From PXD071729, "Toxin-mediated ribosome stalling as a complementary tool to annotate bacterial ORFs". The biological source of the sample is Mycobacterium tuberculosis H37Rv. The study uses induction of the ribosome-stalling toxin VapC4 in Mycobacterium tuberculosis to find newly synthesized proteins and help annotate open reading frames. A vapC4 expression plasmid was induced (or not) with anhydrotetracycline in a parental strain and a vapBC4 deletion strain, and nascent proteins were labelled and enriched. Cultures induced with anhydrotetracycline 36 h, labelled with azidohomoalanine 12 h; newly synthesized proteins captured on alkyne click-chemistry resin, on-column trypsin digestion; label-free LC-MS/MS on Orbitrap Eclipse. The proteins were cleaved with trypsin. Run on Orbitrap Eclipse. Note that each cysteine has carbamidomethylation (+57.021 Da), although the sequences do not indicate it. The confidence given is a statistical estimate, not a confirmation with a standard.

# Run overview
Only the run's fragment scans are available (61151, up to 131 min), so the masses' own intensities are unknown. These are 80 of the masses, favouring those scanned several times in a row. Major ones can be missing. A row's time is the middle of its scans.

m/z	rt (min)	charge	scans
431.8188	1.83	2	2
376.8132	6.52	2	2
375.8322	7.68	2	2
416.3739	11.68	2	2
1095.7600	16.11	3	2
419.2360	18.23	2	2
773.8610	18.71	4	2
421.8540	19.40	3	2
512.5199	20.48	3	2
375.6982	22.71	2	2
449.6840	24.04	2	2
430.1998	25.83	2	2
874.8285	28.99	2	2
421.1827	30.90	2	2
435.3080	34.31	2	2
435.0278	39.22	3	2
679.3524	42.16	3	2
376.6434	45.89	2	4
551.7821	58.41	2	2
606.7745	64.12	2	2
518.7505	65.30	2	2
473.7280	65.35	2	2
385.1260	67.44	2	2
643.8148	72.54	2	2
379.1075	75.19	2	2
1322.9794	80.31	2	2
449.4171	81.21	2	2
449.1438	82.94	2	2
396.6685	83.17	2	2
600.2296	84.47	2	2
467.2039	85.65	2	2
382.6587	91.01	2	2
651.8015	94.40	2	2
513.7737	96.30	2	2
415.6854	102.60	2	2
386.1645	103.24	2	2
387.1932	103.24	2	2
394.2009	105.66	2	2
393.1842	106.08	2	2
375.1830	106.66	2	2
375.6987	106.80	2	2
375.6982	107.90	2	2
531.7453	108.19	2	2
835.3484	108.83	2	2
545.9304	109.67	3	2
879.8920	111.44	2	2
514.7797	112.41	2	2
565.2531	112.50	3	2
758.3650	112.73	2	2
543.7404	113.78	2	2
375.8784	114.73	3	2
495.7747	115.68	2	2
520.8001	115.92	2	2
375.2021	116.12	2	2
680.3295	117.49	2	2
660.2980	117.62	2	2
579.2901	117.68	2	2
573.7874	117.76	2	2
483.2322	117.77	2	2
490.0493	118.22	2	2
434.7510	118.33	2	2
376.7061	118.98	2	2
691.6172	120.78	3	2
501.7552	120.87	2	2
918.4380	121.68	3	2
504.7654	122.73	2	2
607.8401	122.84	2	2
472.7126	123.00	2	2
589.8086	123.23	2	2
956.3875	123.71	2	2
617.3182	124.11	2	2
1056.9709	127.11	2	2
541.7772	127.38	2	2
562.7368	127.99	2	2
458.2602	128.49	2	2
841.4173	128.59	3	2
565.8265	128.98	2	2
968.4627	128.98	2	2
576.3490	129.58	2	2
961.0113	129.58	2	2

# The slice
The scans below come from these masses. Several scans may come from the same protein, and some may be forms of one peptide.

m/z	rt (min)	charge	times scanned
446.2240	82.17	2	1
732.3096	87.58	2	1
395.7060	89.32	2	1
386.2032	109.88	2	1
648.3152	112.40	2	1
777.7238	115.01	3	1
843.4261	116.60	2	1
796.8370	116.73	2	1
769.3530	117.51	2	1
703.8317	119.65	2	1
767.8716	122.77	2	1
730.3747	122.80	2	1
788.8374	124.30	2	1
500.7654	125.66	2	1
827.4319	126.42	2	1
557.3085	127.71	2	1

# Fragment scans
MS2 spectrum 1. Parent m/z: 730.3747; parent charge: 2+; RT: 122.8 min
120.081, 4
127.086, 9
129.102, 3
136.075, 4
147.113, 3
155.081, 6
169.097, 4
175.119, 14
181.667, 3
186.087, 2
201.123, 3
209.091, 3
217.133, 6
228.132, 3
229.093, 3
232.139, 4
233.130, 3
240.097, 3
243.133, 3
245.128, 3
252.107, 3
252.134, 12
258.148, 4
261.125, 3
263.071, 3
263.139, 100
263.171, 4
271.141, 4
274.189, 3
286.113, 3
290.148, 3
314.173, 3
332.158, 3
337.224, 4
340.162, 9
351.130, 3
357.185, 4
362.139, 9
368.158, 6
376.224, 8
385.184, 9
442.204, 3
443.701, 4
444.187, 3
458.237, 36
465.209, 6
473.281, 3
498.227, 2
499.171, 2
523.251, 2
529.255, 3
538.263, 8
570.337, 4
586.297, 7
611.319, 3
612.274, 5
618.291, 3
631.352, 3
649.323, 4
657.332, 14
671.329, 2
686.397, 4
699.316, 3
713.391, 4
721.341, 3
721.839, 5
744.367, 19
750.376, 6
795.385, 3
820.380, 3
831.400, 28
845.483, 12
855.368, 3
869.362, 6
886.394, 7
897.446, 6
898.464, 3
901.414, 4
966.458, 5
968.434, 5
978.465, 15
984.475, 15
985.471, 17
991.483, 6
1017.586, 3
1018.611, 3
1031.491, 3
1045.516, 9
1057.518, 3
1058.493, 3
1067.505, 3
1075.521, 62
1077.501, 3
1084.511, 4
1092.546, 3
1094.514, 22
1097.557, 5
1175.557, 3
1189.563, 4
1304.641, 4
Candidates, best first: not identified

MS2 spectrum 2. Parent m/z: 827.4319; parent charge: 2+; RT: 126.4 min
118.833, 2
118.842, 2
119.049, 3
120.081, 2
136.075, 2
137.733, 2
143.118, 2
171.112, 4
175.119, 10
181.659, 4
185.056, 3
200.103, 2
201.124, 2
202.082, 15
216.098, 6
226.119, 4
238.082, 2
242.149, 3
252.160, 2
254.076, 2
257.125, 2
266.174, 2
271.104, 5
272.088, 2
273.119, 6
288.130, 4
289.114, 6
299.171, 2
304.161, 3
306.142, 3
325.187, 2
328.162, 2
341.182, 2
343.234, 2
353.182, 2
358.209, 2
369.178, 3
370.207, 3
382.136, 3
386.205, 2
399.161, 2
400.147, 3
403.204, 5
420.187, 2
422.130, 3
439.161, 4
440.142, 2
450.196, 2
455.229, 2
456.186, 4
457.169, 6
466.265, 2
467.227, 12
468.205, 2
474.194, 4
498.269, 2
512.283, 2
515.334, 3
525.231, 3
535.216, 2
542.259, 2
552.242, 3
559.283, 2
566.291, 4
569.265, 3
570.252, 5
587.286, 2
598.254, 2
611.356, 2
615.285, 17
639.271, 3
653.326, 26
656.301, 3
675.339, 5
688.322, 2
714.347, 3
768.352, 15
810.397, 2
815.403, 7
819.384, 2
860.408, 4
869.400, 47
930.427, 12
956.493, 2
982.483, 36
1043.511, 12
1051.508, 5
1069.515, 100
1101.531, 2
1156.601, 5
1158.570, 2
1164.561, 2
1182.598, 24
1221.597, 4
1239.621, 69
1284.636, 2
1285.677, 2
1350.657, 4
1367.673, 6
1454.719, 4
Candidates, best first:
1. VAAQQLLDTVPDNGGR (confidence 0.90)
From: Oxidative stress regulator AosR (aosR, P9WM25)
Explained peaks: 175.119: y1; 403.204: y4; 615.285: y6; 714.347: y7; 815.403: y8; 930.427: y9; 1043.511: y10; 1156.601: y11; 171.112: b2; 242.149: b3; 370.207: b4; 498.269: b5; 611.356: b6; 598.254: y6-NH3; 353.182: b4-NH3; 143.118: a2
Probable second peptide in the scan: SNSQGLSLTDSVYER/2 at m/z 828.40, with 202.082: b2; 289.114: b3; 304.161: y2; 467.227: y3; 474.194: b5; 566.291: y4; 653.326: y5; 768.352: y6; 869.400: y7; 982.483: y8; 1069.515: y9; 1182.598: y10; 1239.621: y11; 1367.673: y12; 1454.719: y13

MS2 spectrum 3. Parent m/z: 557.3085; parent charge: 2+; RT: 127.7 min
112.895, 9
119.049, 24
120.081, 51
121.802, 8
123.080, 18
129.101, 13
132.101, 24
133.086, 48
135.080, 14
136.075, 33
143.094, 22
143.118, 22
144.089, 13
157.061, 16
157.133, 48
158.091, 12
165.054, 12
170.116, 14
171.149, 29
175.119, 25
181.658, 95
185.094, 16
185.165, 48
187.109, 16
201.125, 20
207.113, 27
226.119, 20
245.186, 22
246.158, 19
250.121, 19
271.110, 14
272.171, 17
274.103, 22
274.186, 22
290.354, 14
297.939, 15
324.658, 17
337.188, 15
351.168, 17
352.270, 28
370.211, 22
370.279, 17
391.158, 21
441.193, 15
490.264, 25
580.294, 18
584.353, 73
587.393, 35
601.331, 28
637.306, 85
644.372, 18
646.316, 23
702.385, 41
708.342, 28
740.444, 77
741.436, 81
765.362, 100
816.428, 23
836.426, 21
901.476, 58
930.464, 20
Candidates, best first:
1. SDAVGVPQLAR at M+1 (confidence 0.75)
From: Medium/long-chain-fatty-acid--CoA ligase FadD8 (fadD8, O06417), if the peptide is right
Explained peaks: 175.119: y1; 246.158: y2; 584.353: y5; 740.444: y7; 274.103: b3; 158.091: y1-NH3

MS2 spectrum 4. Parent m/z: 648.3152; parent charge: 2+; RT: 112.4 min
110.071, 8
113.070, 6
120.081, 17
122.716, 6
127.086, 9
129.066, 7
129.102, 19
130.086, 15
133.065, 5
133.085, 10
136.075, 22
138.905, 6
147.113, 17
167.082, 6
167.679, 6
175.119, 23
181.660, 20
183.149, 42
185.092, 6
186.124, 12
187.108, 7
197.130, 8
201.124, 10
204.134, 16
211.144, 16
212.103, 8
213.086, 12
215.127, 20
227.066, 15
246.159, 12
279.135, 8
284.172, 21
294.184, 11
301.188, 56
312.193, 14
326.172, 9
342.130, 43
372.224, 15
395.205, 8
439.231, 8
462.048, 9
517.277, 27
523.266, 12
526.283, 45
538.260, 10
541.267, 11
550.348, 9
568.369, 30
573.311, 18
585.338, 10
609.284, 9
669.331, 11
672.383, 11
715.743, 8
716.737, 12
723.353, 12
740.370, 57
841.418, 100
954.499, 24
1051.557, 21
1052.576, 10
Candidates, best first:
1. [Acetyl]-SDPLTAQEQHK (confidence 0.99)
From: Thioesterase domain-containing protein (Rv1532c, O06178)
Explained peaks: 147.113: y1; 284.172: y2; 669.331: y5; 740.370: y6; 841.418: y7; 954.499: y8; 1051.557: y9; 526.283: y9++; 342.130: b3; 129.102: y1-H2O; 130.086: y1-NH3; 395.205: y3-NH3; 523.266: y4-H2O; 517.277: y9-H2O++; 227.066: b2-H2O; 609.284: b6-H2O; 183.149: internal-PL-CO; 185.092: internal-DP-CO; 211.144: internal-PL; 213.086: internal-DP; 294.184: internal-PLT-H2O; 312.193: internal-PLT; 326.172: internal-DPL; 110.071: immonium H

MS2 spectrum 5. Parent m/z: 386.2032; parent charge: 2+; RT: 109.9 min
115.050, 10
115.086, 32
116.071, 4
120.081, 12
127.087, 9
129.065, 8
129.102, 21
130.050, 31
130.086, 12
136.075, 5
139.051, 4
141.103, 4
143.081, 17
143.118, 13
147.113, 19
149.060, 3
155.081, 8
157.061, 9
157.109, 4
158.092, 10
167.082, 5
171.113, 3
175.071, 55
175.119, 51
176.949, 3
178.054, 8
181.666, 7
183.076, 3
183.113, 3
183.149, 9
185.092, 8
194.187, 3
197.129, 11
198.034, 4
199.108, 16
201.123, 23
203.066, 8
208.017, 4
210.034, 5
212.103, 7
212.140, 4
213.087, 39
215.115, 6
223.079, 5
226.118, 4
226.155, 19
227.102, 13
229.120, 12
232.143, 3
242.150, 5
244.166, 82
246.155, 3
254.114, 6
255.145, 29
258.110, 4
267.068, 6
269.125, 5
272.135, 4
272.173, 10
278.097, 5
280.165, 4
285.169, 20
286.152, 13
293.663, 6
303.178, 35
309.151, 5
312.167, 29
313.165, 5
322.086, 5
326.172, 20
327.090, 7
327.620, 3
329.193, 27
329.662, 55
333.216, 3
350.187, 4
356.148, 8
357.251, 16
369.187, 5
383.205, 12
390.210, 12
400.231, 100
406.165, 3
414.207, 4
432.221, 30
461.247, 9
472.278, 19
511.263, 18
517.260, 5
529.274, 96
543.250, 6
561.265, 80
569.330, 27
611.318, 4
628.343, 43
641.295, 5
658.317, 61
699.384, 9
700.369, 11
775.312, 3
Candidates, best first:
1. EIEPGAR (confidence 0.95)
From: Probable conserved transmembrane protein (Rv2732c, O33237)
Explained peaks: 175.119: y1; 246.155: y2; 303.178: y3; 400.231: y4; 529.274: y5; 157.109: y1-H2O; 158.092: y1-NH3; 285.169: y3-H2O; 286.152: y3-NH3; 383.205: y4-NH3; 511.263: y5-H2O; 313.165: y6-NH3++; 226.118: internal-PGA
Probable second peptide in the scan: AAVEAGPR/2 at m/z 385.71, with 143.081: b2; 242.150: b3; 272.173: y2; 329.193: y3; 628.343: y6; 699.384: y7

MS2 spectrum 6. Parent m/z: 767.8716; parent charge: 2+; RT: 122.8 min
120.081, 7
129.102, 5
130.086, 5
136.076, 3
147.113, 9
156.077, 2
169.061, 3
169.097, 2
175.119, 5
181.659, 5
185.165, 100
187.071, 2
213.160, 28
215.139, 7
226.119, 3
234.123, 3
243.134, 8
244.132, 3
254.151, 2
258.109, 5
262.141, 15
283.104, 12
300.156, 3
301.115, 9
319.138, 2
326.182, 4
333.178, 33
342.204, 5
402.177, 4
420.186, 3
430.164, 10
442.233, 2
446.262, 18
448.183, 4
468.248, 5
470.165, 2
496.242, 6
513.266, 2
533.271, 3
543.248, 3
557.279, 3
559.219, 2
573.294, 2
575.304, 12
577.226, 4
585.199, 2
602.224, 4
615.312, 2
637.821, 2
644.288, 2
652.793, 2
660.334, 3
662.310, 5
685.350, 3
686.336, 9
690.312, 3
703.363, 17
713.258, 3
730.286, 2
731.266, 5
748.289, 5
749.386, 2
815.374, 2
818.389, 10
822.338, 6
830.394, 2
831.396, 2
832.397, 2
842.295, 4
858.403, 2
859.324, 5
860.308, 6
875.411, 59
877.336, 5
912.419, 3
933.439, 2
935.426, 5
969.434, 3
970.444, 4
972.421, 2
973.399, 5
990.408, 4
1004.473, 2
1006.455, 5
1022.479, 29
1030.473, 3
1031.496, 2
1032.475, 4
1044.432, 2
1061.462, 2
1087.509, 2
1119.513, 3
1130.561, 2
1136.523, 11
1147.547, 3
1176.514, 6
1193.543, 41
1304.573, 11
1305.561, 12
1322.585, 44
Candidates, best first:
1. VIEGNFGDQEIADK (confidence 0.99)
From: Methyltransferase (Rv3528c, I6YGE4)
Explained peaks: 147.113: y1; 262.141: y2; 333.178: y3; 446.262: y4; 575.304: y5; 703.363: y6; 818.389: y7; 875.411: y8; 1022.479: y9; 1136.523: y10; 1193.543: y11; 1322.585: y12; 213.160: b2; 342.204: b3; 513.266: b5; 660.334: b6; 129.102: y1-H2O; 130.086: y1-NH3; 244.132: y2-H2O; 685.350: y6-H2O; 686.336: y6-NH3; 1004.473: y9-H2O; 1176.514: y11-NH3; 1304.573: y12-H2O; 1305.561: y12-NH3; 652.793: y12-H2O++; 496.242: b5-NH3; 185.165: a2; 169.061: internal-EG-H2O; 187.071: internal-EG; 215.139: internal-IE-CO; 243.134: internal-IE; 258.109: internal-QE; 283.104: internal-EGN-H2O; 300.156: internal-IEG; 301.115: internal-EGN; 319.138: internal-GNF; 442.233: internal-QEIA; 448.183: internal-EGNF; 120.081: immonium F

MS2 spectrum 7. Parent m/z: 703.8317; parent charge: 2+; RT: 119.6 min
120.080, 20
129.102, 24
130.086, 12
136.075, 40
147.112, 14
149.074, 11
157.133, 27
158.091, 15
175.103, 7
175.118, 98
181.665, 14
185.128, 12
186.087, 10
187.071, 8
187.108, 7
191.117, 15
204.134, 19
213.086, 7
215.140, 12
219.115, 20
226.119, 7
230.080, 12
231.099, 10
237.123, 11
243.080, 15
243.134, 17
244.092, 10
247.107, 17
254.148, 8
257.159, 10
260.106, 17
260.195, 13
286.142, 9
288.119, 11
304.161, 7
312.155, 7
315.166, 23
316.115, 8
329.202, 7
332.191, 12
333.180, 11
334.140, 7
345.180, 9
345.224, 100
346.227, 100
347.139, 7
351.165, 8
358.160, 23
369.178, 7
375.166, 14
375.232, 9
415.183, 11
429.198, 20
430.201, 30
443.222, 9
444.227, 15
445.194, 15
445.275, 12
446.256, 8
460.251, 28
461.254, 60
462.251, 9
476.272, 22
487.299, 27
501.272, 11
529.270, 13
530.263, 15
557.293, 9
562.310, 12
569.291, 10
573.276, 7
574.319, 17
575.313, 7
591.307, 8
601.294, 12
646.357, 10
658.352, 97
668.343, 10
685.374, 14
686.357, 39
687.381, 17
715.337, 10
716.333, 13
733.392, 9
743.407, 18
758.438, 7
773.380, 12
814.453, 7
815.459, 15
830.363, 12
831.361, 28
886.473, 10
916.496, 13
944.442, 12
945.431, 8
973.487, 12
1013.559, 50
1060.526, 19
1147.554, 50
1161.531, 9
Candidates, best first:
1. MQSSSLDPVASER (confidence 0.99)
From: Encapsulin nanocompartment protein Rv1762c (Rv1762c, O06797)
Explained peaks: 175.118: y1; 304.161: y2; 658.352: y6; 773.380: y7; 886.473: y8; 973.487: y9; 1060.526: y10; 1147.554: y11; 260.106: b2; 347.139: b3; 945.431: b9; 158.091: y1-NH3; 444.227: y4-H2O; 243.080: b2-NH3; 288.119: internal-ASE; 312.155: internal-DPV
Probable second peptide in the scan: YTQPTGAIEINAK/2 at m/z 703.37, with 147.112: y1; 332.191: y3; 445.275: y4; 574.319: y5; 758.438: y7; 815.459: y8; 1013.559: y10

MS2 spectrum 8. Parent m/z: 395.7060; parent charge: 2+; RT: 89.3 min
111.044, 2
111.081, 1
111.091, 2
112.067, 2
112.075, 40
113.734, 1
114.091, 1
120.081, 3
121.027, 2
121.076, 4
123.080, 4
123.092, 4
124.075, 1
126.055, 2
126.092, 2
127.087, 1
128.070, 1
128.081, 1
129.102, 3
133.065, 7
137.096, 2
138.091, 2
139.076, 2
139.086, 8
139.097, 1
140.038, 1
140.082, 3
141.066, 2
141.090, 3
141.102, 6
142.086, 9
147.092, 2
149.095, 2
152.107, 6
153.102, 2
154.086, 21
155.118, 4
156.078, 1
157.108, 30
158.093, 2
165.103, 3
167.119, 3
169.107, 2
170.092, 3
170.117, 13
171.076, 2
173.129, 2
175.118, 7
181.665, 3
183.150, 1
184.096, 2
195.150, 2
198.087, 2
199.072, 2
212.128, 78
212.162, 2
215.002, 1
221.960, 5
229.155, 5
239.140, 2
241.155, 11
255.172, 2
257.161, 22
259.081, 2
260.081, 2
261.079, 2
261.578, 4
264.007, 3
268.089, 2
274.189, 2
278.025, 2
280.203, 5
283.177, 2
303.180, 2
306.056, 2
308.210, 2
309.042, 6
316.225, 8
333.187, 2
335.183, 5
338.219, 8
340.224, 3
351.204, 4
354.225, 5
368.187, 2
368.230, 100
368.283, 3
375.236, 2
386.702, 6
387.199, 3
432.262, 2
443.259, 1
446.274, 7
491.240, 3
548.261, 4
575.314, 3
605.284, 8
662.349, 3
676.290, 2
Candidates, best first:
1. QSEATVR (confidence 0.90)
From: Probable transcriptional regulatory protein (Probably AsnC-family) (Rv3050c, I6XG13)
Explained peaks: 175.118: y1; 274.189: y2; 375.236: y3; 446.274: y4; 575.314: y5; 662.349: y6; 157.108: y1-H2O; 158.093: y1-NH3; 257.161: y2-NH3; 198.087: b2-H2O; 199.072: b2-NH3; 386.702: prec-H2O++

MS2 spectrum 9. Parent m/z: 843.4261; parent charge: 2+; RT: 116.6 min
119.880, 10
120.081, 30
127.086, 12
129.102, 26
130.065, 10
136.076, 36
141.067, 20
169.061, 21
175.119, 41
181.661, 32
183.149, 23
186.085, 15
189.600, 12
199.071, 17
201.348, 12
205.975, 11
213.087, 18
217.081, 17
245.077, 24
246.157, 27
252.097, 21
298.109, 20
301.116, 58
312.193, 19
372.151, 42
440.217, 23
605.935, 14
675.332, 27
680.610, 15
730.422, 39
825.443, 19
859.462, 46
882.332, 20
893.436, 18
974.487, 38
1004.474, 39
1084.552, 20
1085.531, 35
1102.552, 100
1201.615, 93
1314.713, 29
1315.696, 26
Candidates, best first:
1. DGQALVQDEGSQLVAR (confidence 0.99)
From: Putative methyltransferase Rv1407 (Rv1407, P9WGX3)
Explained peaks: 175.119: y1; 246.157: y2; 730.422: y7; 859.462: y8; 974.487: y9; 1102.552: y10; 1201.615: y11; 1314.713: y12; 301.116: b3; 372.151: b4; 1084.552: y10-H2O; 1085.531: y10-NH3; 217.081: internal-DE-CO; 245.077: internal-DE

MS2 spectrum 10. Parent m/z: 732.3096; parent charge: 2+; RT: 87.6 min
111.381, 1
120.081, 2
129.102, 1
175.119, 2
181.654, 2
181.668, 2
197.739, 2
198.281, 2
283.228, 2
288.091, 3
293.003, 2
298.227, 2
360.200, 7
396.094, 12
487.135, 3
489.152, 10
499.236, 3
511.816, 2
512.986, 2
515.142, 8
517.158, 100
Candidates, best first: no confident match

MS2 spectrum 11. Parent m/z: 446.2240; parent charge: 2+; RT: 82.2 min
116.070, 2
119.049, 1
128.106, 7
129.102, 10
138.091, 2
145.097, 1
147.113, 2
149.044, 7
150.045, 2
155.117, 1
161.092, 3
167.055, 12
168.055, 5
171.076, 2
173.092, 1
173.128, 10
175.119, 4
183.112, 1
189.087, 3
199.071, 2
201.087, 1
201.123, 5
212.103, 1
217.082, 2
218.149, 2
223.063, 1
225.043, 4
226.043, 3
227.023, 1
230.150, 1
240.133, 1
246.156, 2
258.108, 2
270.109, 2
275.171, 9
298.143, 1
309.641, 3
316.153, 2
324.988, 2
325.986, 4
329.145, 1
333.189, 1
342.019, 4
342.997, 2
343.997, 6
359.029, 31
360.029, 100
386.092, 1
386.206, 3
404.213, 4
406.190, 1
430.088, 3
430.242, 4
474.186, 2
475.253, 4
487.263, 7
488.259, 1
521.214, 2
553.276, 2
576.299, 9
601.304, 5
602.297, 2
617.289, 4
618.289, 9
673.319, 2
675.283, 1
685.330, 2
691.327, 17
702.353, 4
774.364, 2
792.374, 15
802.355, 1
Candidates, best first:
1. VTDTAEGAK (confidence 0.99)
From: Succinate--CoA ligase [ADP-forming] subunit beta (sucC, P9WGC5)
Explained peaks: 147.113: y1; 218.149: y2; 275.171: y3; 404.213: y4; 475.253: y5; 576.299: y6; 691.327: y7; 792.374: y8; 201.123: b2; 316.153: b3; 129.102: y1-H2O; 386.206: y4-H2O; 673.319: y7-H2O; 774.364: y8-H2O; 183.112: b2-H2O; 298.143: b3-H2O; 173.128: a2; 258.108: internal-AEG; 329.145: internal-AEGA

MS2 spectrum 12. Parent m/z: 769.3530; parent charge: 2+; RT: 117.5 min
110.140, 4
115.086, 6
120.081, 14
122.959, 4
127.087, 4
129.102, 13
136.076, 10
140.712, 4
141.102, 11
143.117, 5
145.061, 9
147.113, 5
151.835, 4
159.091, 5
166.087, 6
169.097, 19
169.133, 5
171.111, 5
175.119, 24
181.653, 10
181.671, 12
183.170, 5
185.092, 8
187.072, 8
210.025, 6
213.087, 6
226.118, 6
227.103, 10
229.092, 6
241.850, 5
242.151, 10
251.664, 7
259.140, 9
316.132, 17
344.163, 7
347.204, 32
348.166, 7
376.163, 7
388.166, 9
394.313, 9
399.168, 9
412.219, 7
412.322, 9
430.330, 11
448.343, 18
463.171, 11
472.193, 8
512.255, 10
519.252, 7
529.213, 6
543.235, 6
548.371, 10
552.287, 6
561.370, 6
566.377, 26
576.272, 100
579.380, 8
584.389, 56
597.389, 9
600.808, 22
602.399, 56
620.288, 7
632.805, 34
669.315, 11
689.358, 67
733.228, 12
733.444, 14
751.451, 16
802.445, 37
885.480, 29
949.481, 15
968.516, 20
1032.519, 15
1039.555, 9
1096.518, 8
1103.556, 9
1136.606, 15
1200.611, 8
Candidates, best first:
1. SGEPAM[Oxidation]M[Oxidation]LIGGDATR (confidence 0.99)
From: Putative acetolactate synthase large subunit IlvX (ilvX, O53554)
Explained peaks: 175.119: y1; 347.204: y3; 519.252: y5; 576.272: y6; 689.358: y7; 802.445: y8; 949.481: y9; 1096.518: y10; 632.805: y12++; 145.061: b2; 259.140: y2-NH3; 885.480: y9-CH4SO; 1032.519: y10-CH4SO; 1103.556: y11-CH4SO; 1200.611: y12-CH4SO; 600.808: y12-CH4SO++; 316.132: internal-PAM[Oxidation]; 463.171: internal-PAM[Oxidation]M[Oxidation]

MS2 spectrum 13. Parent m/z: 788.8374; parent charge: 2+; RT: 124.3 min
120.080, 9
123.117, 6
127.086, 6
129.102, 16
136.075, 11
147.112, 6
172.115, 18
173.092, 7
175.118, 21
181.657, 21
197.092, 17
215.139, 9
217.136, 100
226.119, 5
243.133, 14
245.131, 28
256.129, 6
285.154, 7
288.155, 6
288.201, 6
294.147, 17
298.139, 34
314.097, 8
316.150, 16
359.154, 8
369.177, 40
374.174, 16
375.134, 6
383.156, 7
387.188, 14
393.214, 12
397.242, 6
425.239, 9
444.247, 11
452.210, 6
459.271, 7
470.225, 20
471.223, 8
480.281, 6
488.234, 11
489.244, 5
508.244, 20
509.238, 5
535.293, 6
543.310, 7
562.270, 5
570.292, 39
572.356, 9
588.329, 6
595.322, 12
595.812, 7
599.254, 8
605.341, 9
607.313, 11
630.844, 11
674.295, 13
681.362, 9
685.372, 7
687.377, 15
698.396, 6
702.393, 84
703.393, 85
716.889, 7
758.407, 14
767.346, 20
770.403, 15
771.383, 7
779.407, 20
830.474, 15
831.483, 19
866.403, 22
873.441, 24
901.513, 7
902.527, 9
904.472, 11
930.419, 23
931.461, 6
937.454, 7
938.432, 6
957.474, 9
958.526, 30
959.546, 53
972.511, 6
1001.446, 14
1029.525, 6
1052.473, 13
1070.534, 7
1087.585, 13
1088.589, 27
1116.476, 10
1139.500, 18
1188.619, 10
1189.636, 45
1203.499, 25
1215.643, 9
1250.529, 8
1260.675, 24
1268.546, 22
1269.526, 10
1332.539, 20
Candidates, best first:
1. MLESDAYCVDVM[Oxidation]K (confidence 0.99)
From: Copper-sensing transcriptional repressor CsoR (csoR, P9WP49)
Explained peaks: 147.112: y1; 294.147: y2; 393.214: y3; 508.244: y4; 607.313: y5; 767.346: y6; 930.419: y7; 1001.446: y8; 1116.476: y9; 1203.499: y10; 1332.539: y11; 245.131: b2; 374.174: b3; 129.102: y1-H2O; 444.247: y4-CH4SO; 543.310: y5-CH4SO; 866.403: y7-CH4SO; 1052.473: y9-CH4SO; 1139.500: y10-CH4SO; 1268.546: y11-CH4SO; 217.136: a2; 375.134: internal-CVD; 136.075: immonium Y

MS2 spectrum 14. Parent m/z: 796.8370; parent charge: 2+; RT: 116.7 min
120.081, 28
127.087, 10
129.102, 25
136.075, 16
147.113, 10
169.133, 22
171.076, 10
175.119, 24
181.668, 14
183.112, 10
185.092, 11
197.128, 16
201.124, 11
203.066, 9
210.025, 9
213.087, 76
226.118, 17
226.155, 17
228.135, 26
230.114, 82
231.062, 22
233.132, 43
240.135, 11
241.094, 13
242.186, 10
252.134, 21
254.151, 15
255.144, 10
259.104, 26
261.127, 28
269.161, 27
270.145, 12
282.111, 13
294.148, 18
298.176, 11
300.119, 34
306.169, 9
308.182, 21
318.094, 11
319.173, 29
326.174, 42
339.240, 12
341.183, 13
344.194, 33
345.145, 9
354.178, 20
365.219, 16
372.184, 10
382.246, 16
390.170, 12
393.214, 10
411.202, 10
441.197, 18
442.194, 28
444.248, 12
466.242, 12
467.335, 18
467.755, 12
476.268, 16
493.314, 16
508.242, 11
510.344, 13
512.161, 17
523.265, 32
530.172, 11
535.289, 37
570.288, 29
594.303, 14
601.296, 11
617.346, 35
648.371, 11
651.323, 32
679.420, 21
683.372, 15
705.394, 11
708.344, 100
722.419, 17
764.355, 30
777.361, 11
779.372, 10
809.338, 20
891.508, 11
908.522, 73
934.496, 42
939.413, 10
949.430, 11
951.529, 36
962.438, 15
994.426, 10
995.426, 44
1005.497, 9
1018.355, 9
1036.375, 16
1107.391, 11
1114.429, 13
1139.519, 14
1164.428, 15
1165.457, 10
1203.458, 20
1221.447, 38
Relative to scan 13, the neutral mass is about 16.00 Da heavier. Recurring here: scan 13's y1, y2, y3 and y4. Shifted by that mass: that scan's b2 to 261.127, b3 to 390.170.
Candidates, best first:
1. M[Oxidation]LESDAYCVDVM[Oxidation]K (confidence 0.90)
From: Copper-sensing transcriptional repressor CsoR (csoR, P9WP49)
Explained peaks: 147.113: y1; 294.148: y2; 393.214: y3; 508.242: y4; 261.127: b2; 390.170: b3; 129.102: y1-H2O; 444.248: y4-CH4SO; 197.128: b2-CH4SO; 326.174: b3-CH4SO; 233.132: a2; 136.075: immonium Y

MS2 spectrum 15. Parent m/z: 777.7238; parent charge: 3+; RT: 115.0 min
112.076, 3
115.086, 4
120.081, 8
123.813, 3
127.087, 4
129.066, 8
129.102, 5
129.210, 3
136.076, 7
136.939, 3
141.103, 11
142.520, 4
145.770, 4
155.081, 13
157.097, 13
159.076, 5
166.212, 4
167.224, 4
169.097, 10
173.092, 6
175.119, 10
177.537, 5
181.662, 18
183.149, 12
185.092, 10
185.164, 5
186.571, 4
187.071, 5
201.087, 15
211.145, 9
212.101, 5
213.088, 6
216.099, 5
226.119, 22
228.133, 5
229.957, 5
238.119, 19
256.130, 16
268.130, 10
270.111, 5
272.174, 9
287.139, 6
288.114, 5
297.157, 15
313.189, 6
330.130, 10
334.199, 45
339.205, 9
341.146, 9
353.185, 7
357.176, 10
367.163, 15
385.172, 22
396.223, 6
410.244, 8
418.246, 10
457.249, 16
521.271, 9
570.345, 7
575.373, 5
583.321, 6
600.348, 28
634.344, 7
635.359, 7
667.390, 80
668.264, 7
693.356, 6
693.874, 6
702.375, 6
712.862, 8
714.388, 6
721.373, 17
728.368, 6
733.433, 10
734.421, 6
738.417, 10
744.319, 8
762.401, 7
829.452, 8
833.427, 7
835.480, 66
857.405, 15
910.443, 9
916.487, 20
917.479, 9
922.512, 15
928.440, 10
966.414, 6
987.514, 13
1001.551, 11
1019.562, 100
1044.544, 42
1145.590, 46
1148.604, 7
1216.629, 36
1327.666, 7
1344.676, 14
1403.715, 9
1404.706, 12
Candidates, best first:
1. AEEASGAQLAPGTEPSPAPLGQPR (confidence 0.99)
From: ESX-1 secretion-associated protein EspI (espI, P9WJC5)
Explained peaks: 175.119: y1; 272.174: y2; 457.249: y4; 570.345: y5; 667.390: y6; 334.199: y6++; 738.417: y7; 835.480: y8; 418.246: y8++; 922.512: y9; 1019.562: y10; 1148.604: y11; 1403.715: y14; 702.375: y14++; 201.087: b2; 330.130: b3; 744.319: b8; 857.405: b9; 928.440: b10; 1001.551: y10-H2O; 693.356: y14-H2O++; 910.443: b10-H2O; 173.092: a2; 216.099: internal-ASG; 226.119: internal-APG; 238.119: internal-PGT-H2O; 256.130: internal-PGT; 313.189: internal-AQL; 339.205: internal-LAPG; 353.185: internal-PSPA; 385.172: internal-PGTE; 396.223: internal-PLGQ; 410.244: internal-QLAP

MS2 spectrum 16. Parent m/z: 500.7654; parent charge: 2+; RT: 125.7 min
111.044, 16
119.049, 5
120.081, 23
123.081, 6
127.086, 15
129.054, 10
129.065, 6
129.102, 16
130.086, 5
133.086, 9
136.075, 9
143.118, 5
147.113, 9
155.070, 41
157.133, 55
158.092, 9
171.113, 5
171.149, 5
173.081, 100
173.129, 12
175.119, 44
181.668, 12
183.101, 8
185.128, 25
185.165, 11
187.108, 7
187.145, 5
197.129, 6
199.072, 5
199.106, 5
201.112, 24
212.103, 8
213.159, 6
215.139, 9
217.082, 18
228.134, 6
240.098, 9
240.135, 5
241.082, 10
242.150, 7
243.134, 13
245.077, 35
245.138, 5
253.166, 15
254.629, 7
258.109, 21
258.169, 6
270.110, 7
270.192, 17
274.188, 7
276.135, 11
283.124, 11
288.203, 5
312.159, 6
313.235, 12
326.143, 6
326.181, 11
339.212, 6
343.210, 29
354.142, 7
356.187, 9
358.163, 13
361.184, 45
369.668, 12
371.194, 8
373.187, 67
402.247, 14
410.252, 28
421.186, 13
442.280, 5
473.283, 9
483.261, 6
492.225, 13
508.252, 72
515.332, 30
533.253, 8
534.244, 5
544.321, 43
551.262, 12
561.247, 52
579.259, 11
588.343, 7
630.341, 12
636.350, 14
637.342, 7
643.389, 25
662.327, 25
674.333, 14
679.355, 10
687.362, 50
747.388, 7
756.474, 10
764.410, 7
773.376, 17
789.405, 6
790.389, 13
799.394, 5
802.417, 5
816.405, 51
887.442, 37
Candidates, best first:
1. IAEGMGVPAR (confidence 0.99)
From: Putative acetolactate synthase large subunit IlvX (ilvX, O53554)
Explained peaks: 175.119: y1; 343.210: y3; 442.280: y4; 630.341: y6; 687.362: y7; 816.405: y8; 887.442: y9; 185.128: b2; 371.194: b4; 158.092: y1-NH3; 326.181: y3-NH3; 157.133: a2; 240.098: internal-AEG-H2O; 258.109: internal-AEG

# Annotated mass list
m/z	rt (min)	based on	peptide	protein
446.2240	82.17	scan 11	VTDTAEGAK	sucC
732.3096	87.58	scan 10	unknown	-
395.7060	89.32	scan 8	QSEATVR	Probable transcriptional regulatory protein (Probably AsnC-family) (I6XG13)
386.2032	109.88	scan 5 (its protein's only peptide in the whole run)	EIEPGAR	Probable conserved transmembrane protein (O33237) (rests on one peptide)
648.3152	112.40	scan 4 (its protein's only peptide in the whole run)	[Acetyl]-SDPLTAQEQHK	Thioesterase domain-containing protein (O06178) (rests on one peptide)
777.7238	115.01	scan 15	AEEASGAQLAPGTEPSPAPLGQPR	espI
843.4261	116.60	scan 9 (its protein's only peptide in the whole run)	DGQALVQDEGSQLVAR	Rv1407 (rests on one peptide)
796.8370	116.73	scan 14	M[Oxidation]LESDAYCVDVM[Oxidation]K	csoR
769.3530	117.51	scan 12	SGEPAM[Oxidation]M[Oxidation]LIGGDATR	ilvX
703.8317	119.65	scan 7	MQSSSLDPVASER	Rv1762c
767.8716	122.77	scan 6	VIEGNFGDQEIADK	Methyltransferase (I6YGE4)
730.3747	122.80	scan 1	unknown	-
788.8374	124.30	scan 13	MLESDAYCVDVM[Oxidation]K	csoR
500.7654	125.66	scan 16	IAEGMGVPAR	ilvX
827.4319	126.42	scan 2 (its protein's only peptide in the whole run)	VAAQQLLDTVPDNGGR	aosR (rests on one peptide)
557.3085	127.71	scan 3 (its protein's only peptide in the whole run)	SDAVGVPQLAR at M+1 (uncertain)	fadD8, if the peptide is right (rests on one peptide)

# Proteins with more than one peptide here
- Scans 12 and 16: 2 peptides of Putative acetolactate synthase large subunit IlvX (ilvX, O53554). These scans cover residues 193-207 and 473-482 of its 515 residues.